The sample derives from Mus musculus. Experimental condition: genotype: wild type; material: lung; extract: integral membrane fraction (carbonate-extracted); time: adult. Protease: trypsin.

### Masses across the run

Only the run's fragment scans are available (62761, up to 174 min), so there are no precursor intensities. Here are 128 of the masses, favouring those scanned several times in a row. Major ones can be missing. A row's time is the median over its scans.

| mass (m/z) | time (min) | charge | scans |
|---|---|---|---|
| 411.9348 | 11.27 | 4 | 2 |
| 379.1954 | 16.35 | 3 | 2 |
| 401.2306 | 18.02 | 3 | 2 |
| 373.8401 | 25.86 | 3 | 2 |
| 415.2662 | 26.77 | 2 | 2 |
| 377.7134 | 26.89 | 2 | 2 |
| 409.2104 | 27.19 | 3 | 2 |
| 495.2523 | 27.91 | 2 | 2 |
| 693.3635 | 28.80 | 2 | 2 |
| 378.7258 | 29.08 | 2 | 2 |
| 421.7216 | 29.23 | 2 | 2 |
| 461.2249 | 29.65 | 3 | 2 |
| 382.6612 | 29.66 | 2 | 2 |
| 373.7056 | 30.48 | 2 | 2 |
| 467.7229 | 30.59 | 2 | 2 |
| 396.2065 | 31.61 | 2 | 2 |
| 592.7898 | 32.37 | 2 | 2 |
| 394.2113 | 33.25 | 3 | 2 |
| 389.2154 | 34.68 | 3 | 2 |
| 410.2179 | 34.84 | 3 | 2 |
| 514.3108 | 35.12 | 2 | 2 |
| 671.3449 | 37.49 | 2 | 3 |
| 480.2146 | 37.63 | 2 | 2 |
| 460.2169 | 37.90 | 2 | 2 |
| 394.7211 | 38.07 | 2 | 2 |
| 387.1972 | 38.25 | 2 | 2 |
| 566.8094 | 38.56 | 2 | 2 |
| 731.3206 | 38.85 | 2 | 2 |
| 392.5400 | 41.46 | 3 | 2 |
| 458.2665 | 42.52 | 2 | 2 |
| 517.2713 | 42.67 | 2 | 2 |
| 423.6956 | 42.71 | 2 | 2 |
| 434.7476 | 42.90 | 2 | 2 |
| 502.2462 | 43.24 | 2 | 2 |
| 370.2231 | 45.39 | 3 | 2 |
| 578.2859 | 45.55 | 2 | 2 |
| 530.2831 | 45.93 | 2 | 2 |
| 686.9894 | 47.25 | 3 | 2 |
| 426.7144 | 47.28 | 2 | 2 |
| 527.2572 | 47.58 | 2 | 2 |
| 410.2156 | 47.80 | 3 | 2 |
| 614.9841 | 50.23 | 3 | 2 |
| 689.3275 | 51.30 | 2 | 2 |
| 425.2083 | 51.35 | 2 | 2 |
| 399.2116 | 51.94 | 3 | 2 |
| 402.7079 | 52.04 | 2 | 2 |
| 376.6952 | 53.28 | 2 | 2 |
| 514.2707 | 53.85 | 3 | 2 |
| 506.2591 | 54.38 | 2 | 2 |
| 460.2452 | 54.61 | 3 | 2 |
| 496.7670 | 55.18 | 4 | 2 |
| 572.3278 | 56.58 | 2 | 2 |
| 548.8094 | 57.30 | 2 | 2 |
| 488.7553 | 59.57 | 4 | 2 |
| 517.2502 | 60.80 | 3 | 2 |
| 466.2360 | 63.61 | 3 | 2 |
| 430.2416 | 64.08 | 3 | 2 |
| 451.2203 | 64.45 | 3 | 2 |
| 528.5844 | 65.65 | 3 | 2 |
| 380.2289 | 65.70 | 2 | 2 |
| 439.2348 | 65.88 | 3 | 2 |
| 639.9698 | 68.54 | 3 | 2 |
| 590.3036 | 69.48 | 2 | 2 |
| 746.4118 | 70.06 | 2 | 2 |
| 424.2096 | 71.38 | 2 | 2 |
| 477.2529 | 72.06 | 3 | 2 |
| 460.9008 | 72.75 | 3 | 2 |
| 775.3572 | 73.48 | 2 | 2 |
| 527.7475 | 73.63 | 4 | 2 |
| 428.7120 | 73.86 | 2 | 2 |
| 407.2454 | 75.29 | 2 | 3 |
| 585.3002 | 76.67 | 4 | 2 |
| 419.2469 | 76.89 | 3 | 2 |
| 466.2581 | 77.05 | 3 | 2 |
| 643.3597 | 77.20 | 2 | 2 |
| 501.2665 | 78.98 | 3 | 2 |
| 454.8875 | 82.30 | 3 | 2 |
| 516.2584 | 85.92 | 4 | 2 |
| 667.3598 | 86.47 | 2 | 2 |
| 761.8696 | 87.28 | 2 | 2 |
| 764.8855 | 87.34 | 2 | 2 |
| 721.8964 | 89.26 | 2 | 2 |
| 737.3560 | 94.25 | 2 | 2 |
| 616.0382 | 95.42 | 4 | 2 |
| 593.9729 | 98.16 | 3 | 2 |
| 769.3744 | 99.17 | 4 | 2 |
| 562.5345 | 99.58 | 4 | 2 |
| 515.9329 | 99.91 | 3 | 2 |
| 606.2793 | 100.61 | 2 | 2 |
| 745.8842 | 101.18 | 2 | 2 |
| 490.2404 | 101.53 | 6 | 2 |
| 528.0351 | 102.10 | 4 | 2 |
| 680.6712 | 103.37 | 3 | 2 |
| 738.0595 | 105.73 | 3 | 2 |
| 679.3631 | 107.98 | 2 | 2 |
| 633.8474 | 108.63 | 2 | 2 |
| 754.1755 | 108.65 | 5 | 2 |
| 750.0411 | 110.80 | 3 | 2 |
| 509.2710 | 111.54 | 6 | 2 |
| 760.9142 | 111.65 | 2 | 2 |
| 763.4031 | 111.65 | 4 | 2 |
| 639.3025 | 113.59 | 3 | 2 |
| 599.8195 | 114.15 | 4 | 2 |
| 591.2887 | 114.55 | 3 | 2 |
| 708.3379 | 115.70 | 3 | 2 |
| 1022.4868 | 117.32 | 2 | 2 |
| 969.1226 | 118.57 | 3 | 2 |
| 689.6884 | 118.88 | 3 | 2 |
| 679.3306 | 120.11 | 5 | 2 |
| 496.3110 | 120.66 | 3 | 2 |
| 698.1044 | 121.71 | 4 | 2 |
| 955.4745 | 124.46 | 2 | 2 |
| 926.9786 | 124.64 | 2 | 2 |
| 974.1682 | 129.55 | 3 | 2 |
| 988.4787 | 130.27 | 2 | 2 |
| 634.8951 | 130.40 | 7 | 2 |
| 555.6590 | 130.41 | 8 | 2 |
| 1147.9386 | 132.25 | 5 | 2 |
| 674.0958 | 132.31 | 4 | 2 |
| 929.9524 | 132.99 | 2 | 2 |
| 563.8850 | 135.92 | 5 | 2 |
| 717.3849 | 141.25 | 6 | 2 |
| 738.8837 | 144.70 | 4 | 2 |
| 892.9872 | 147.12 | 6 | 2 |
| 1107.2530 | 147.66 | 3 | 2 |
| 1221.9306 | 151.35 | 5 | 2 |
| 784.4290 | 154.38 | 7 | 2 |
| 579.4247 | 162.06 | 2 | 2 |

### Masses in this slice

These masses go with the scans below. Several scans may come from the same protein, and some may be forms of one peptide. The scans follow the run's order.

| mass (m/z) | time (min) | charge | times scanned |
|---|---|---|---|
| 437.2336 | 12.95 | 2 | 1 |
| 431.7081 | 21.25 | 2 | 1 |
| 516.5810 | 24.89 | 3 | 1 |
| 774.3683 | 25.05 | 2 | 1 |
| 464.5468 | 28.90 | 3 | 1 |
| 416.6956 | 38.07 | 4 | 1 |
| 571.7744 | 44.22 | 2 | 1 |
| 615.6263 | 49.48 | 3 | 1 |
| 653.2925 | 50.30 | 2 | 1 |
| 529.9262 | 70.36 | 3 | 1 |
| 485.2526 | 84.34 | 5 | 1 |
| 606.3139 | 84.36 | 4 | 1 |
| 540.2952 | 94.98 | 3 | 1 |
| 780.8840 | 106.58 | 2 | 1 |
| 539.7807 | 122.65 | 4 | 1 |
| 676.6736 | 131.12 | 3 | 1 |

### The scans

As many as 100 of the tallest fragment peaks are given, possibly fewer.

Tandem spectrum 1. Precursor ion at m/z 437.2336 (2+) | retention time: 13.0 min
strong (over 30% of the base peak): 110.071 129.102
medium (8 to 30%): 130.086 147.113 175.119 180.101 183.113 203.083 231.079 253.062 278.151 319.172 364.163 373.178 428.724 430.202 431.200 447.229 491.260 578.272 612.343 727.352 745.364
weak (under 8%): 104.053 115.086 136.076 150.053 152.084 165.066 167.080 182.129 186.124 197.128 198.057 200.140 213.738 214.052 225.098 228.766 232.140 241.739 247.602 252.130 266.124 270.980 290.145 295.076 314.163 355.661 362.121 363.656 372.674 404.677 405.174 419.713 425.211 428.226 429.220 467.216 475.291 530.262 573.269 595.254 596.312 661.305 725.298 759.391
Peptide call: unidentified

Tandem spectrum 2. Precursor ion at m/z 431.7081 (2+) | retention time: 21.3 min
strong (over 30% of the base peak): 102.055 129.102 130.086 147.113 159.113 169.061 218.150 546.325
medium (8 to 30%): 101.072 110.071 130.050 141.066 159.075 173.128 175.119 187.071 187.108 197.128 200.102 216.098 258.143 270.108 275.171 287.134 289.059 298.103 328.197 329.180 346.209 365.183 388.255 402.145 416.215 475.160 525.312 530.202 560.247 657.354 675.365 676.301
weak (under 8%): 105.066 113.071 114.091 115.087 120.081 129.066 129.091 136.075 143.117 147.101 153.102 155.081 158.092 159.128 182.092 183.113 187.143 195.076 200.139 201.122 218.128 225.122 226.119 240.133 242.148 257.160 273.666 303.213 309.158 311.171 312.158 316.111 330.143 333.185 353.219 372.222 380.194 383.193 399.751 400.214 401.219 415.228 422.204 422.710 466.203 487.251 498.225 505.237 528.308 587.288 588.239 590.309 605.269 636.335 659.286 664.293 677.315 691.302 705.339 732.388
Peptide call: SVC[Trioxidation]HLQK (90%)
From: Annexin A2 (Anxa2, P07356)
Fragment matches:
ion	m/z
a2	159.113
y1-H2O	129.102
y1	147.113
y1-NH3	130.086
y3	388.255
y2-NH3	258.143
y4	525.312
y2	275.171
immonium H	110.071
b2	187.108
a5	560.247
immonium Q	101.072
C[Trioxidation]HLQ internal	530.202
b4	475.160
C[Trioxidation]HL internal	402.145
y5-NH3	659.286
y2-H2O	257.160
b5	588.239
y5-NH3(2+)	330.143

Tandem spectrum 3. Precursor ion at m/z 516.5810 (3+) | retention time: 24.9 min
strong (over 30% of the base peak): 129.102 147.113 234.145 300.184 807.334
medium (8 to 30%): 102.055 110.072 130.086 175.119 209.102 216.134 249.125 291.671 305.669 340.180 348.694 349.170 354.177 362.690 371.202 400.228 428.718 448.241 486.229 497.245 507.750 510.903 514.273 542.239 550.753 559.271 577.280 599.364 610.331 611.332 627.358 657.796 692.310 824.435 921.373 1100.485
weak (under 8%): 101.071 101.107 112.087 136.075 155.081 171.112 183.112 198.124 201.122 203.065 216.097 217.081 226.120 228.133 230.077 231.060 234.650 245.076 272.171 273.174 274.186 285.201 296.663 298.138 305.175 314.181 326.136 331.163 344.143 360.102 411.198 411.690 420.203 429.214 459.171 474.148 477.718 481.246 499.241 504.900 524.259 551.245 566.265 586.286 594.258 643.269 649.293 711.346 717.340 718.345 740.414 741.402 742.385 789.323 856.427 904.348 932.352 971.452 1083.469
Peptide call: RKDNLNDDEVDSK (99%)
From: Tyrosine-protein kinase Lyn (Lyn, P25911)
Fragment matches:
ion	m/z
y2	234.145
y1-H2O	129.102
y7	807.334
y1	147.113
b4	514.273
y3	349.170
y6	692.310
b5-NH3(2+)	305.669
y8	921.373
y4	448.241
y1-NH3	130.086
y2-H2O	216.134
b5	627.358
b8(2+)	486.229
b4-NH3	497.245
y5	577.280
a5	599.364
b3	400.228
b9(2+)	550.753
immonium E	102.055
b6-NH3(2+)	362.690
p-NH3(3+)	510.903
b11(2+)	657.796
b5-NH3	610.331
b4-NH3(2+)	249.125
b9	1100.485
b7(2+)	428.718
b6(2+)	371.202
y5-H2O	559.271
b9-NH3(2+)	542.239
b8-NH3(2+)	477.718
DE internal	245.076
b5(2+)	314.181
b7-NH3(2+)	420.203
immonium R-NH3	112.087
y8-NH3	904.348
b6	741.402
b5-H2O(2+)	305.175
DDE internal	360.102
b9-NH3	1083.469
NDDE internal	474.148
b8	971.452
DS internal	203.065
DN internal	230.077
b7	856.427
DDEV internal	459.171
b11-NH3(2+)	649.293
DD internal	231.060
y3-H2O	331.163
y7-H2O	789.323
NL internal	228.133
b2	285.201
DEV-H2O internal	326.136
immonium K	101.107
DEV internal	344.143
DE-CO internal	217.081

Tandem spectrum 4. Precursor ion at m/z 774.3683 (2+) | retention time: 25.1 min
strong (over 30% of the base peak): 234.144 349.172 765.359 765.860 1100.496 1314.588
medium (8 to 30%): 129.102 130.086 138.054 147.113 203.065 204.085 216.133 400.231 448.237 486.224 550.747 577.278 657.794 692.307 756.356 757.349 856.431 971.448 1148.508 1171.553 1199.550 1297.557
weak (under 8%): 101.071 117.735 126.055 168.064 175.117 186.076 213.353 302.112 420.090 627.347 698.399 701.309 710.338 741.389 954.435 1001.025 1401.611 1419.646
Same neutral mass as scan 3, in a different charge state and at about the same time. Recurring here: that scan's b9(2+), b11(2+), y1, y2, y3, y4, y5 and y6.
Peptide call: RKDNLNDDEVDSK (99%)
From: Tyrosine-protein kinase Lyn (Lyn, P25911)
Fragment matches:
ion	m/z
y2	234.144
b11	1314.588
p-NH3(2+)	765.860
y3	349.172
p-H2O(2+)	765.359
b9	1100.496
y1-H2O	129.102
b10	1199.550
b8	971.448
b3	400.231
b11(2+)	657.794
b7	856.431
y1	147.113
y4	448.237
y6	692.307
y5	577.278
b9(2+)	550.747
b8(2+)	486.224
y2-H2O	216.133
y1-NH3	130.086
y10	1148.508
DS internal	203.065
b11-NH3	1297.557
b12(2+)	701.309
b12	1401.611
b6	741.389
b8-NH3	954.435
b5	627.347

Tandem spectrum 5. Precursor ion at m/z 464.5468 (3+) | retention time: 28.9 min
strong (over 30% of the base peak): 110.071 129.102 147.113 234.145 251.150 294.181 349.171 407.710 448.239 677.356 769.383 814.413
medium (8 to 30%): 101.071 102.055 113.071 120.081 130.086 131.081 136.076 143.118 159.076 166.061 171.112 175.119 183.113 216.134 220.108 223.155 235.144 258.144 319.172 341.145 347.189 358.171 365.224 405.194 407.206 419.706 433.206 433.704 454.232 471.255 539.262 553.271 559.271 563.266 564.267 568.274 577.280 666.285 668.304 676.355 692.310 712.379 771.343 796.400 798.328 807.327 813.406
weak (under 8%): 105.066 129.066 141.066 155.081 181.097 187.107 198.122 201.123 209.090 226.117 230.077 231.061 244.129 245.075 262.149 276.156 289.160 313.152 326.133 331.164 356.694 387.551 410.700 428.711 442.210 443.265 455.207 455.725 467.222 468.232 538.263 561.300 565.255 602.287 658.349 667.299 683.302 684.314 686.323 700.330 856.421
Compared with scan 3, the neutral mass is about 156.10 Da lighter. The peaks in common include scan 3's y1, y2, y3, y4, y5 and y6. Moved by the same mass: scan 3's b3 to 244.129 (b2 here), b4 to 358.171 (b3 here), b5 to 471.255 (b4 here), b7 to 700.330 (b6 here).
Peptide call: KDNLNDDEVDSK (99%)
From: Tyrosine-protein kinase Lyn (Lyn, P25911)
Fragment matches:
ion	m/z
y1-H2O	129.102
y1	147.113
y2	234.145
y3	349.171
y4	448.239
y1-NH3	130.086
immonium E	102.055
b3	358.171
y5	577.280
b4	471.255
b4-NH3	454.232
y5-H2O	559.271
y6	692.310
a2	216.134
b3-NH3	341.145
b5-NH3	568.274
b7-NH3	798.328
b6	700.330
b2	244.129
b6-NH3	683.302
y3-H2O	331.164
b2-H2O	226.117

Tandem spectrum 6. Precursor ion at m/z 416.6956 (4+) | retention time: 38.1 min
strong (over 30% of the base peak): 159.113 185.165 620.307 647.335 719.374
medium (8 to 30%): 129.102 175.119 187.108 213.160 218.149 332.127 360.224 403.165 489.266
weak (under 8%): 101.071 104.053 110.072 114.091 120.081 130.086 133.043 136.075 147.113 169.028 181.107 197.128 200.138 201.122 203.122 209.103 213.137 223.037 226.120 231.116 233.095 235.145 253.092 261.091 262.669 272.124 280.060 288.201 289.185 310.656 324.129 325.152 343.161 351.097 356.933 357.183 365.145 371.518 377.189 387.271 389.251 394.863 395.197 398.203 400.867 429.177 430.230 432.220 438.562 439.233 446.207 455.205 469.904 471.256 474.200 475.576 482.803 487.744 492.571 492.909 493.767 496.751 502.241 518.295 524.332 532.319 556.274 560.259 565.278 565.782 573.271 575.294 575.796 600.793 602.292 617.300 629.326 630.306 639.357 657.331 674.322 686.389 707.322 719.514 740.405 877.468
Peptide call: unassigned
Some peaks fit a peptide that may have been co-isolated: IVMEAAAK (2+), giving y1 147.113, b2 213.160, y2 218.149, y3 289.185, y4 360.224, y5 489.266, y6 620.307, y7 719.374

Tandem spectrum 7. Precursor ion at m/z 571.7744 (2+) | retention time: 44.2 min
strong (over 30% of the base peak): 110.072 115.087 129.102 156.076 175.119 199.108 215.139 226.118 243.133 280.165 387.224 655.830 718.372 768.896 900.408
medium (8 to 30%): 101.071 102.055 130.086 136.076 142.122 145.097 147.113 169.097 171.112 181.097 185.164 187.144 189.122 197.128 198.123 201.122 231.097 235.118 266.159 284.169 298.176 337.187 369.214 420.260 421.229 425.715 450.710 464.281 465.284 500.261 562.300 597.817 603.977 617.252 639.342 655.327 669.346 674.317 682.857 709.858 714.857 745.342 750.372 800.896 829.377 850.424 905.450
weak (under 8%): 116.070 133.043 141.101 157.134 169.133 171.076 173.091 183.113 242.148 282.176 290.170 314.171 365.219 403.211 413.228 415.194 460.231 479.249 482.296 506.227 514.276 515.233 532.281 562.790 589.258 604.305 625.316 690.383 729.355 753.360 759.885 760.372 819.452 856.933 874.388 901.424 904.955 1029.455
Peptide call: no peptide assigned

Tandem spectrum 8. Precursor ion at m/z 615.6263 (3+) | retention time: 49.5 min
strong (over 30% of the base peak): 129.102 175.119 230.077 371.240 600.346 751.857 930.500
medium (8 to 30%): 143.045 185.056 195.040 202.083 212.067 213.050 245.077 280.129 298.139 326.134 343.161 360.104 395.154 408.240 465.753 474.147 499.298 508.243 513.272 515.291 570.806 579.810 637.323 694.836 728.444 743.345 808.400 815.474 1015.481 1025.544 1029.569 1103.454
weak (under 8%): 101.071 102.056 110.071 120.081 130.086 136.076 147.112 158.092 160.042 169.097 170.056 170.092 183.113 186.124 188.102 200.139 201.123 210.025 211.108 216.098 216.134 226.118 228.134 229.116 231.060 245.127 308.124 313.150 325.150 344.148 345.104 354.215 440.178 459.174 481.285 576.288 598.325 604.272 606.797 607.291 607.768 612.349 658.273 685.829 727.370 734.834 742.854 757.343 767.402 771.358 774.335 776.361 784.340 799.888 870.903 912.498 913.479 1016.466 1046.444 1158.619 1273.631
Peptide call: DNLNDDEVDSKTQPVR (99%)
From: Tyrosine-protein kinase Lyn (Lyn, P25911)
Fragment matches:
ion	m/z
b2	230.077
y3	371.240
y5	600.346
y13(2+)	751.857
y8	930.500
y1	175.119
y12(2+)	694.836
y7	815.474
y11(2+)	637.323
b2-NH3	213.050
a2	202.083
y13-NH3(2+)	743.345
y7(2+)	408.240
y8(2+)	465.753
b2-H2O	212.067
y14(2+)	808.400
y4	499.298
y9	1029.569
y10(2+)	579.810
DDE internal	360.104
y9(2+)	515.291
NDDE internal	474.147
y6	728.444
b3	343.161
b3-NH3	326.134
DE internal	245.077
y10-H2O(2+)	570.806
NL internal	228.134
SK internal	216.134
NDD internal	345.104
EV-CO internal	201.123
NL-CO internal	200.139
EV-H2O internal	211.108
immonium E	102.056
EV internal	229.116
y14-NH3(2+)	799.888
y10	1158.619
y8-H2O	912.498
y12-H2O(2+)	685.829
DD internal	231.060
y8-NH3	913.479
y3-NH3	354.215
y3(2+)	186.124
immonium Q	101.071
DDEV internal	459.174
QP internal	226.118
y11	1273.631
y13-H2O(2+)	742.854
b4-NH3	440.178
b3-H2O	325.150
y1-NH3	158.092
y4-H2O	481.285

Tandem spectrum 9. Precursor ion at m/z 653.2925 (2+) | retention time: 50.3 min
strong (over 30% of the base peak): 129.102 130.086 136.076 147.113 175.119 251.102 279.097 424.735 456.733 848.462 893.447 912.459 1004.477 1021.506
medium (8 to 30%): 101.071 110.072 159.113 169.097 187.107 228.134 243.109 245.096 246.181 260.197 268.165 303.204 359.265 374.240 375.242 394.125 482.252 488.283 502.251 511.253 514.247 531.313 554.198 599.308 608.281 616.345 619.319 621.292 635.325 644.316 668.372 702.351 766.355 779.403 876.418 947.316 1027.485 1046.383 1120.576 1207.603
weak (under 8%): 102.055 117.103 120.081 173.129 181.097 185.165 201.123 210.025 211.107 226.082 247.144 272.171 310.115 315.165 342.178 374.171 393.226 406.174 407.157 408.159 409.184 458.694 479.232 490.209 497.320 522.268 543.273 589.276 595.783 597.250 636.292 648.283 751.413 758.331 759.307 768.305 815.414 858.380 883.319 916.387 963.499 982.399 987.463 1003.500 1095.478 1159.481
Peptide call: DYDPM[Oxidation]HGDVIK (99%)
From: Tyrosine-protein kinase Lyn (Lyn, P25911)
Fragment matches:
ion	m/z
a2	251.102
y1	147.113
y8(2+)	456.733
y1-H2O	129.102
y1-NH3	130.086
y8-CH4SO	848.462
y8-CH4SO(2+)	424.735
b2	279.097
immonium Y	136.076
y8	912.459
y6	668.372
immonium H	110.072
y5	531.313
p-CH4SO(2+)	621.292
b9	1046.383
y9(2+)	514.247
b3	394.125
b8	947.316
y2	260.197
y3	359.265
y9	1027.485
b8-CH4SO	883.319
y7-CH4SO	751.413
HGDV internal	409.184
y7	815.414
y10(2+)	595.783
b10	1159.481
b10-CH4SO	1095.478
HGD internal	310.115
Another precursor seems to contribute: VSVQNYQNQVK (2+), giving b2 187.107, y2 246.181, y3 374.240, y4 488.283, y5 616.345, y6 779.403, y7 893.447, y8 1021.506, y9 1120.576, y10 1207.603

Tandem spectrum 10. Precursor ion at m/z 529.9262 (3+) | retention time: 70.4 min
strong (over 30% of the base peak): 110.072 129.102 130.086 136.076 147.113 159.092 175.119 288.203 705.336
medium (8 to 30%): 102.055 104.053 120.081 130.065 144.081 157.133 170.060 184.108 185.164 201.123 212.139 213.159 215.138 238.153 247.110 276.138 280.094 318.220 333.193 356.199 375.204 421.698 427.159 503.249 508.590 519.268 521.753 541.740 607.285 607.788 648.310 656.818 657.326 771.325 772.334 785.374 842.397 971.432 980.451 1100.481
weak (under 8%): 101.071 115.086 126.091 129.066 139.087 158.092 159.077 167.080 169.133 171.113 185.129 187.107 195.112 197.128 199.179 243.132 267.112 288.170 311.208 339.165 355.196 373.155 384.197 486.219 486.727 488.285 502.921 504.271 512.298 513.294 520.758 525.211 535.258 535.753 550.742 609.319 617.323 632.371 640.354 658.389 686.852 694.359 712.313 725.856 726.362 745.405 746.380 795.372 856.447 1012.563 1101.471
Peptide call: M[Oxidation]KVLEEHGEWWK (99%)
From: Tyrosine-protein kinase Lyn (Lyn, P25911)
Fragment matches:
ion	m/z
y1-H2O	129.102
immonium W	159.092
immonium H	110.072
y1	147.113
y1-NH3	130.086
y5	705.336
y9(2+) M+1	607.788
p-CH4SO(3+)	508.590
y9(2+)	607.285
b2-CH4SO	212.139
y2	333.193
y6(2+)	421.698
y10(2+)	656.818
immonium E	102.055
b3	375.204
immonium M	104.053
y8-H2O(2+)	541.740
y8	1100.481
b2	276.138
y6	842.397
y7	971.432
y4	648.310
y3	519.268
b9(2+)	535.258
y8(2+)	550.742
b5	617.323
b6	746.380
b3-CH4SO	311.208
b4	488.285
b11-H2O(2+)	712.313
y7(2+)	486.219

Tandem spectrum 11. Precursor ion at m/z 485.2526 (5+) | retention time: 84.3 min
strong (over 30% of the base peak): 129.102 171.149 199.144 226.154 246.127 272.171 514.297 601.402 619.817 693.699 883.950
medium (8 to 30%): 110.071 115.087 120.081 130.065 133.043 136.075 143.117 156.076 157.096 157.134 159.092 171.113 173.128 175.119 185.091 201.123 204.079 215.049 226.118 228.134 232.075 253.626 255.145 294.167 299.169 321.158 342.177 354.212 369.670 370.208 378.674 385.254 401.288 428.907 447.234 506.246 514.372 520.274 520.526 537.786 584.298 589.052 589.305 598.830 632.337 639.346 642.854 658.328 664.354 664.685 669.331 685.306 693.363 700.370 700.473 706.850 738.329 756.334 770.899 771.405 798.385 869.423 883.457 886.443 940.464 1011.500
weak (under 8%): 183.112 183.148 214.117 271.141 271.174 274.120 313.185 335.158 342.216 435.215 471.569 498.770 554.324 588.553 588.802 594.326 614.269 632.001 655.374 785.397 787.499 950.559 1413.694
Peptide call: AC[Carbamidomethyl]ISPKPQKPWDKDAWEIPR (99%)
From: Tyrosine-protein kinase Lyn (Lyn, P25911)
Fragment matches:
ion	m/z
y2	272.171
y4	514.297
y17(3+) M+1	693.699
y3	385.254
b2	232.075
y14(2+)	883.457
y1	175.119
y11(2+)	706.850
y7-NH3	869.423
immonium W	159.092
y14(3+)	589.305
y16(3+) M+1	664.685
y17(3+)	693.363
a2	204.079
y6	771.405
KPQ internal	354.212
immonium C(cam)	133.043
y15(3+) M+1	632.337
y5	700.370
y16(3+)	664.354
y2-NH3	255.145
y5-NH3(2+)	342.177
y7	886.443
y10(2+)	658.328
y12(2+)	770.899
y11(3+)	471.569
y8-H2O(2+)	498.770
SPK internal	313.185
y15(3+)	632.001
y7-NH3(2+)	435.215
Another precursor seems to contribute: RHPDYSVSLLLR (3+), giving b2 294.167, y3 401.288, b4 506.246, y4 514.372, y5 601.402, y6 700.473, y7 787.499, y8 950.559

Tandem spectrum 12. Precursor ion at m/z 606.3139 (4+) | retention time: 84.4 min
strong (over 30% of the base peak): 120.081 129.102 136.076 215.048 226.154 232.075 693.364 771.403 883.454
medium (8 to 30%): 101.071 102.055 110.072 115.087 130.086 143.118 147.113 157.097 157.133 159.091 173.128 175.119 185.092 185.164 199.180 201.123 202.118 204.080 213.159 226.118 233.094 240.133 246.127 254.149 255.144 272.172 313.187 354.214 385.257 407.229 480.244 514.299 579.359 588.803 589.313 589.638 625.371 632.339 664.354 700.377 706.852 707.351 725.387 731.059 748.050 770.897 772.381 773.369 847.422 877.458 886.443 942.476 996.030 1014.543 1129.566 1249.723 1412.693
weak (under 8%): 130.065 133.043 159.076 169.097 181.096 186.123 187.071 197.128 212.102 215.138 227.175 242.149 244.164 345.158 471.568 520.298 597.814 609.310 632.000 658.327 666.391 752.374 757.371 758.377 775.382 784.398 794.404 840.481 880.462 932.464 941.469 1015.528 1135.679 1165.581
The same neutral mass as scan 11, in a different charge state and at about the same time. Shared peaks include scan 11's y11(2+), y11(3+), y12(2+), y14(2+), y14(3+), y15(3+), y16(3+) and y17(3+).
Peptide call: AC[Carbamidomethyl]ISPKPQKPWDKDAWEIPR (99%)
From: Tyrosine-protein kinase Lyn (Lyn, P25911)
Fragment matches:
ion	m/z
b2	232.075
y14(2+)	883.454
y17(3+)	693.364
y6	771.403
y4	514.299
y11(2+) M+1	707.351
y7	886.443
y11(2+)	706.852
a2	204.080
KPQ internal	354.214
y5	700.377
y1	175.119
immonium W	159.091
y16(3+)	664.354
y2	272.172
y11	1412.693
y18(3+)	731.059
y3	385.257
y15(3+) M+1	632.339
y14(3+)	589.313
y8	1014.543
y9	1129.566
SPK internal	313.187
immonium E	102.055
immonium Q	101.071
y2-NH3	255.144
y16(2+)	996.030
y12(2+)	770.897
PKPQK internal	579.359
y15(3+)	632.000
immonium C(cam)	133.043
y19(3+)	784.398
y11(3+)	471.568
PQKPWD internal	752.374
b3	345.158
y10(2+)	658.327

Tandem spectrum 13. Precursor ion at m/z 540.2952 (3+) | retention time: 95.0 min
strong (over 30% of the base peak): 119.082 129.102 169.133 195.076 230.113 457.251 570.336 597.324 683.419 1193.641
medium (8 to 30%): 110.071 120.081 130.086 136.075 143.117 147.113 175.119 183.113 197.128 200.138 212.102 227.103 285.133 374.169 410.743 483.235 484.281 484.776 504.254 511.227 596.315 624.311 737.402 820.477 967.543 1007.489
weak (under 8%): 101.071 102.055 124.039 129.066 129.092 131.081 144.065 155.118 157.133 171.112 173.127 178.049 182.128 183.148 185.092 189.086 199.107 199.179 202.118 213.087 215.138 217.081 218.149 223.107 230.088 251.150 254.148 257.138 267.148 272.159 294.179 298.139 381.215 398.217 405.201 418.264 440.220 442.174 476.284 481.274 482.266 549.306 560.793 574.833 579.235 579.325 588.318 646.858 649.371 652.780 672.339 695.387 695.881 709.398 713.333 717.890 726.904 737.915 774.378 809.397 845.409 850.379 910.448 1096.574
Peptide call: TQPVPEFHLLPGQR (99%)
From: a variant or close relative of Tyrosine-protein kinase Lyn (Lyn, P25911)
Fragment matches:
ion	m/z
y10(2+)	597.324
y4	457.251
b2	230.113
PV-CO internal	169.133
y6	683.419
y5	570.336
y10	1193.641
immonium H	110.071
y7	820.477
immonium F	120.081
PE internal	227.103
PV internal	197.128
PEFHLL internal	737.402
PEFHL internal	624.311
y8	967.543
y1	175.119
y8(2+)	484.281
y7(2+)	410.743
PEFH internal	511.227
PEF internal	374.169
b2-H2O	212.102
FH internal	285.133
PE-CO internal	199.107
immonium Q	101.071
y11(2+)	646.858
a2	202.118
y10-H2O(2+)	588.318
FHL internal	398.217
y12(2+)	695.387
HL internal	251.150
FH-CO internal	257.138
PVP internal	294.179
immonium E	102.055
b2-NH3	213.087

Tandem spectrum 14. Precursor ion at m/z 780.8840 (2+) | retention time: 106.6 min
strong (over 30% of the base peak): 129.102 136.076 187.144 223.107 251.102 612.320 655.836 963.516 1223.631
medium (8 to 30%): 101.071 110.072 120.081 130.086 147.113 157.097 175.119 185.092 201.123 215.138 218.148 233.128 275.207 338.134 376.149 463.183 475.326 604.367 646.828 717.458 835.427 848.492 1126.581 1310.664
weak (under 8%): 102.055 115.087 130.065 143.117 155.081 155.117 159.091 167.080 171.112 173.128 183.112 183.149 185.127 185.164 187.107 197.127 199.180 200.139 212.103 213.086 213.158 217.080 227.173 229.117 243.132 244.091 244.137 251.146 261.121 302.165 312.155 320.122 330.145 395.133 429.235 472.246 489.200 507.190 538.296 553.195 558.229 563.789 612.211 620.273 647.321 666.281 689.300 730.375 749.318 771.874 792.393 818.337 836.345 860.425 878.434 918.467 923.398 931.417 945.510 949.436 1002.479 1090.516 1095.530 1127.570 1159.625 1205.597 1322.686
Peptide call: SYSPYDMLESIKK (99%)
From: Annexin A2 (Anxa2, P07356)
Fragment matches:
ion	m/z
a2	223.107
y10(2+)	612.320
y10	1223.631
b2	251.102
y1-H2O	129.102
immonium Y	136.076
y8	963.516
y11(2+)	655.836
y9	1126.581
y1	147.113
PYD internal	376.149
y11	1310.664
LE-CO internal	215.138
PY-CO internal	233.128
y7	848.492
b3	338.134
y1-NH3	130.086
SP internal	185.092
y2	275.207
SP-CO internal	157.097
y5	604.367
SPYD internal	463.183
y4	475.326
SI internal	201.123
y11-H2O(2+)	646.828
PY internal	261.121
immonium E	102.055
SI-CO internal	173.128
p-H2O(2+)	771.874
y9(2+)	563.789
PYDMLE internal	749.318
PYDML internal	620.273
PYDM internal	507.190
LE internal	243.132
SI-H2O internal	183.112
y8-H2O	945.510
b3-H2O	320.122
DMLE internal	489.200
ES internal	217.080
y11-NH3(2+)	647.321
SP-H2O internal	167.080

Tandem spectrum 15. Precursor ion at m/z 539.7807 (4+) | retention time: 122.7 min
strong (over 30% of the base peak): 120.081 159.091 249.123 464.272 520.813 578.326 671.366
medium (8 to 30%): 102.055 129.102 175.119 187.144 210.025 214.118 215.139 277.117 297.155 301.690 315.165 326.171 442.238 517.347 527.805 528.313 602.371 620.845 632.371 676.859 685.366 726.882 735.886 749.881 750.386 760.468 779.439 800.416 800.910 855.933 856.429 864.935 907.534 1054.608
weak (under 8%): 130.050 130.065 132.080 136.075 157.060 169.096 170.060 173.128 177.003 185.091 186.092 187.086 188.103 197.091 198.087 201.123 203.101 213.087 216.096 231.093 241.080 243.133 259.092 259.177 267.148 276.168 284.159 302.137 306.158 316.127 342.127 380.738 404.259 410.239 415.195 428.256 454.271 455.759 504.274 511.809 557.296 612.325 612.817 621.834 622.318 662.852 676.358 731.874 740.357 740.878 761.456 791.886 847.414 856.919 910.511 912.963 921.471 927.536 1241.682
Peptide call: VNTLETEEWFFKDITRK (99%)
From: Tyrosine-protein kinase Lyn (Lyn, P25911)
Fragment matches:
ion	m/z
immonium F	120.081
immonium W	159.091
immonium E	102.055
y5	632.371
y9(2+)	620.845
y7	907.534
y6	760.468
y12(2+) M+1	800.910
y8(2+)	527.805
y13(2+)	864.935
y10(2+)	685.366
y1-H2O	129.102
b2	214.118
y12(2+)	800.416
y4	517.347
y8	1054.608
y13-NH3(2+)	856.429
b3	315.165
y11(2+) M+1	750.386
b3-H2O	297.155
y11(2+)	749.881
y10-NH3(2+)	676.859
y13-H2O(2+)	855.933
y10-H2O(2+)	676.358
y11-H2O(2+)	740.878
y3	404.259
y9-NH3(2+)	612.325
b2-NH3	197.091
b4-H2O	410.239
y7(2+)	454.271
y14(2+)	921.471
b5	557.296
b4	428.256
y4(2+)	259.177
y6(2+)	380.738
y12-NH3(2+)	791.886
y14-NH3(2+)	912.963

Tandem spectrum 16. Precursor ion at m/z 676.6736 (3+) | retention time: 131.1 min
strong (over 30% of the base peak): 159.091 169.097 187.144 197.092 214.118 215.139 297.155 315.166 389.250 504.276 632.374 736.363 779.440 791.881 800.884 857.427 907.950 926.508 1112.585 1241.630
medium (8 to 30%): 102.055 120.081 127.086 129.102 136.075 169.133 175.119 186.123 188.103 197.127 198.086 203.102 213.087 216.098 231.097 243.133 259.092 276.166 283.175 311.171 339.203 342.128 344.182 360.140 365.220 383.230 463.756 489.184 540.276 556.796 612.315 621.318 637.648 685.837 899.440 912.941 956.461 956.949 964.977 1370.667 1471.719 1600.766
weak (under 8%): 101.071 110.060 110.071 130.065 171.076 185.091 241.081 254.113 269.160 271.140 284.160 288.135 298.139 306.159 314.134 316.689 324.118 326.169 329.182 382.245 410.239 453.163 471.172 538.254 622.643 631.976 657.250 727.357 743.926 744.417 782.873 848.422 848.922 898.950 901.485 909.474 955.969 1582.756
Relative to scan 15, the neutral mass is about 128.09 Da lighter. Shared peaks include scan 15's b2 and b3. Moved by the same mass, divided by the ion's charge: that scan's y3 to 276.166 (y2 here), y4 to 389.250 (y3 here), y5 to 504.276 (y4 here), y6 to 632.374 (y5 here), y6(2+) to 316.689 (y5(2+) here).
Peptide call: VNTLETEEWFFKDITR (99%)
From: Tyrosine-protein kinase Lyn (Lyn, P25911)
Fragment matches:
ion	m/z
y7	926.508
b2	214.118
y12(2+)	800.884
y6	779.440
y11(2+)	736.363
y8	1112.585
TL-CO internal	187.144
y3	389.250
y4	504.276
b3	315.166
y5	632.374
y13(2+)	857.427
b3-H2O	297.155
y14(2+)	907.950
b2-NH3	197.092
y9	1241.630
TL internal	215.139
y12-H2O(2+)	791.881
immonium W	159.091
immonium F	120.081
NT internal	216.098
y1	175.119
y8(2+)	556.796
y11	1471.719
ETE internal	360.140
y9(2+)	621.318
ET internal	231.097
y10	1370.667
y10(2+)	685.837
y15(2+)	964.977
y15-NH3(2+)	956.461
y2	276.166
a2	186.123
ET-H2O internal	213.087
ETE-H2O internal	342.128
TLE internal	344.182
LE internal	243.133
y12	1600.766
immonium E	102.055
y9-H2O(2+)	612.315
y7(2+)	463.756
EE internal	259.092
ET-CO internal	203.102
y14-NH3(2+)	899.440
TL-H2O internal	197.127
NT-CO internal	188.103
NT-H2O internal	198.086
ETEE internal	489.184
NTL-H2O internal	311.171
y15-H2O(2+)	955.969
y13-H2O(2+) M+1	848.922
EE-H2O internal	241.081
TLE-H2O internal	326.169
y11-H2O(2+)	727.357
y7-NH3	909.474
y14-H2O(2+)	898.950
y13-H2O(2+)	848.422
NTL internal	329.182
b3-NH3	298.139
b4-H2O	410.239
y5(2+)	316.689
y12-H2O	1582.756

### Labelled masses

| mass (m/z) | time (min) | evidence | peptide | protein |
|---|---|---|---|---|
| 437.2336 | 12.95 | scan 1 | no label | - |
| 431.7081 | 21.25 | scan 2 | SVC[Trioxidation]HLQK | Anxa2 |
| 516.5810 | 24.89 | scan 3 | RKDNLNDDEVDSK | Lyn |
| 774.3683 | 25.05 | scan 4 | RKDNLNDDEVDSK | Lyn |
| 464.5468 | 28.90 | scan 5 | KDNLNDDEVDSK | Lyn |
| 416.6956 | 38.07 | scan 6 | no label | - |
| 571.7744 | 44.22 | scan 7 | no label | - |
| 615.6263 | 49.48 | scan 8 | DNLNDDEVDSKTQPVR | Lyn |
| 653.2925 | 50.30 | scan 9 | DYDPM[Oxidation]HGDVIK | Lyn |
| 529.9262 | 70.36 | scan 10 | M[Oxidation]KVLEEHGEWWK | Lyn |
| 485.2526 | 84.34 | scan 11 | AC[Carbamidomethyl]ISPKPQKPWDKDAWEIPR | Lyn |
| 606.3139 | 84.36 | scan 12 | AC[Carbamidomethyl]ISPKPQKPWDKDAWEIPR | Lyn |
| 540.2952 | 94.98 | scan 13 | TQPVPEFHLLPGQR | a variant or close relative of Lyn |
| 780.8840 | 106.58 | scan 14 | SYSPYDMLESIKK | Anxa2 |
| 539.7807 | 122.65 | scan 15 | VNTLETEEWFFKDITRK | Lyn |
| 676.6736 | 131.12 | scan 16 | VNTLETEEWFFKDITR | Lyn |

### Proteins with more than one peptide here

- Scans 2 and 14: 2 peptides of Annexin A2 (Anxa2, P07356). These scans cover residues 221-227 and 234-246 of its 339 residues.
- Scans 3, 4, 5, 8, 9, 10, 11, 12, 13, 15 and 16: 9 peptides of Tyrosine-protein kinase Lyn (Lyn, P25911) or of its close relatives.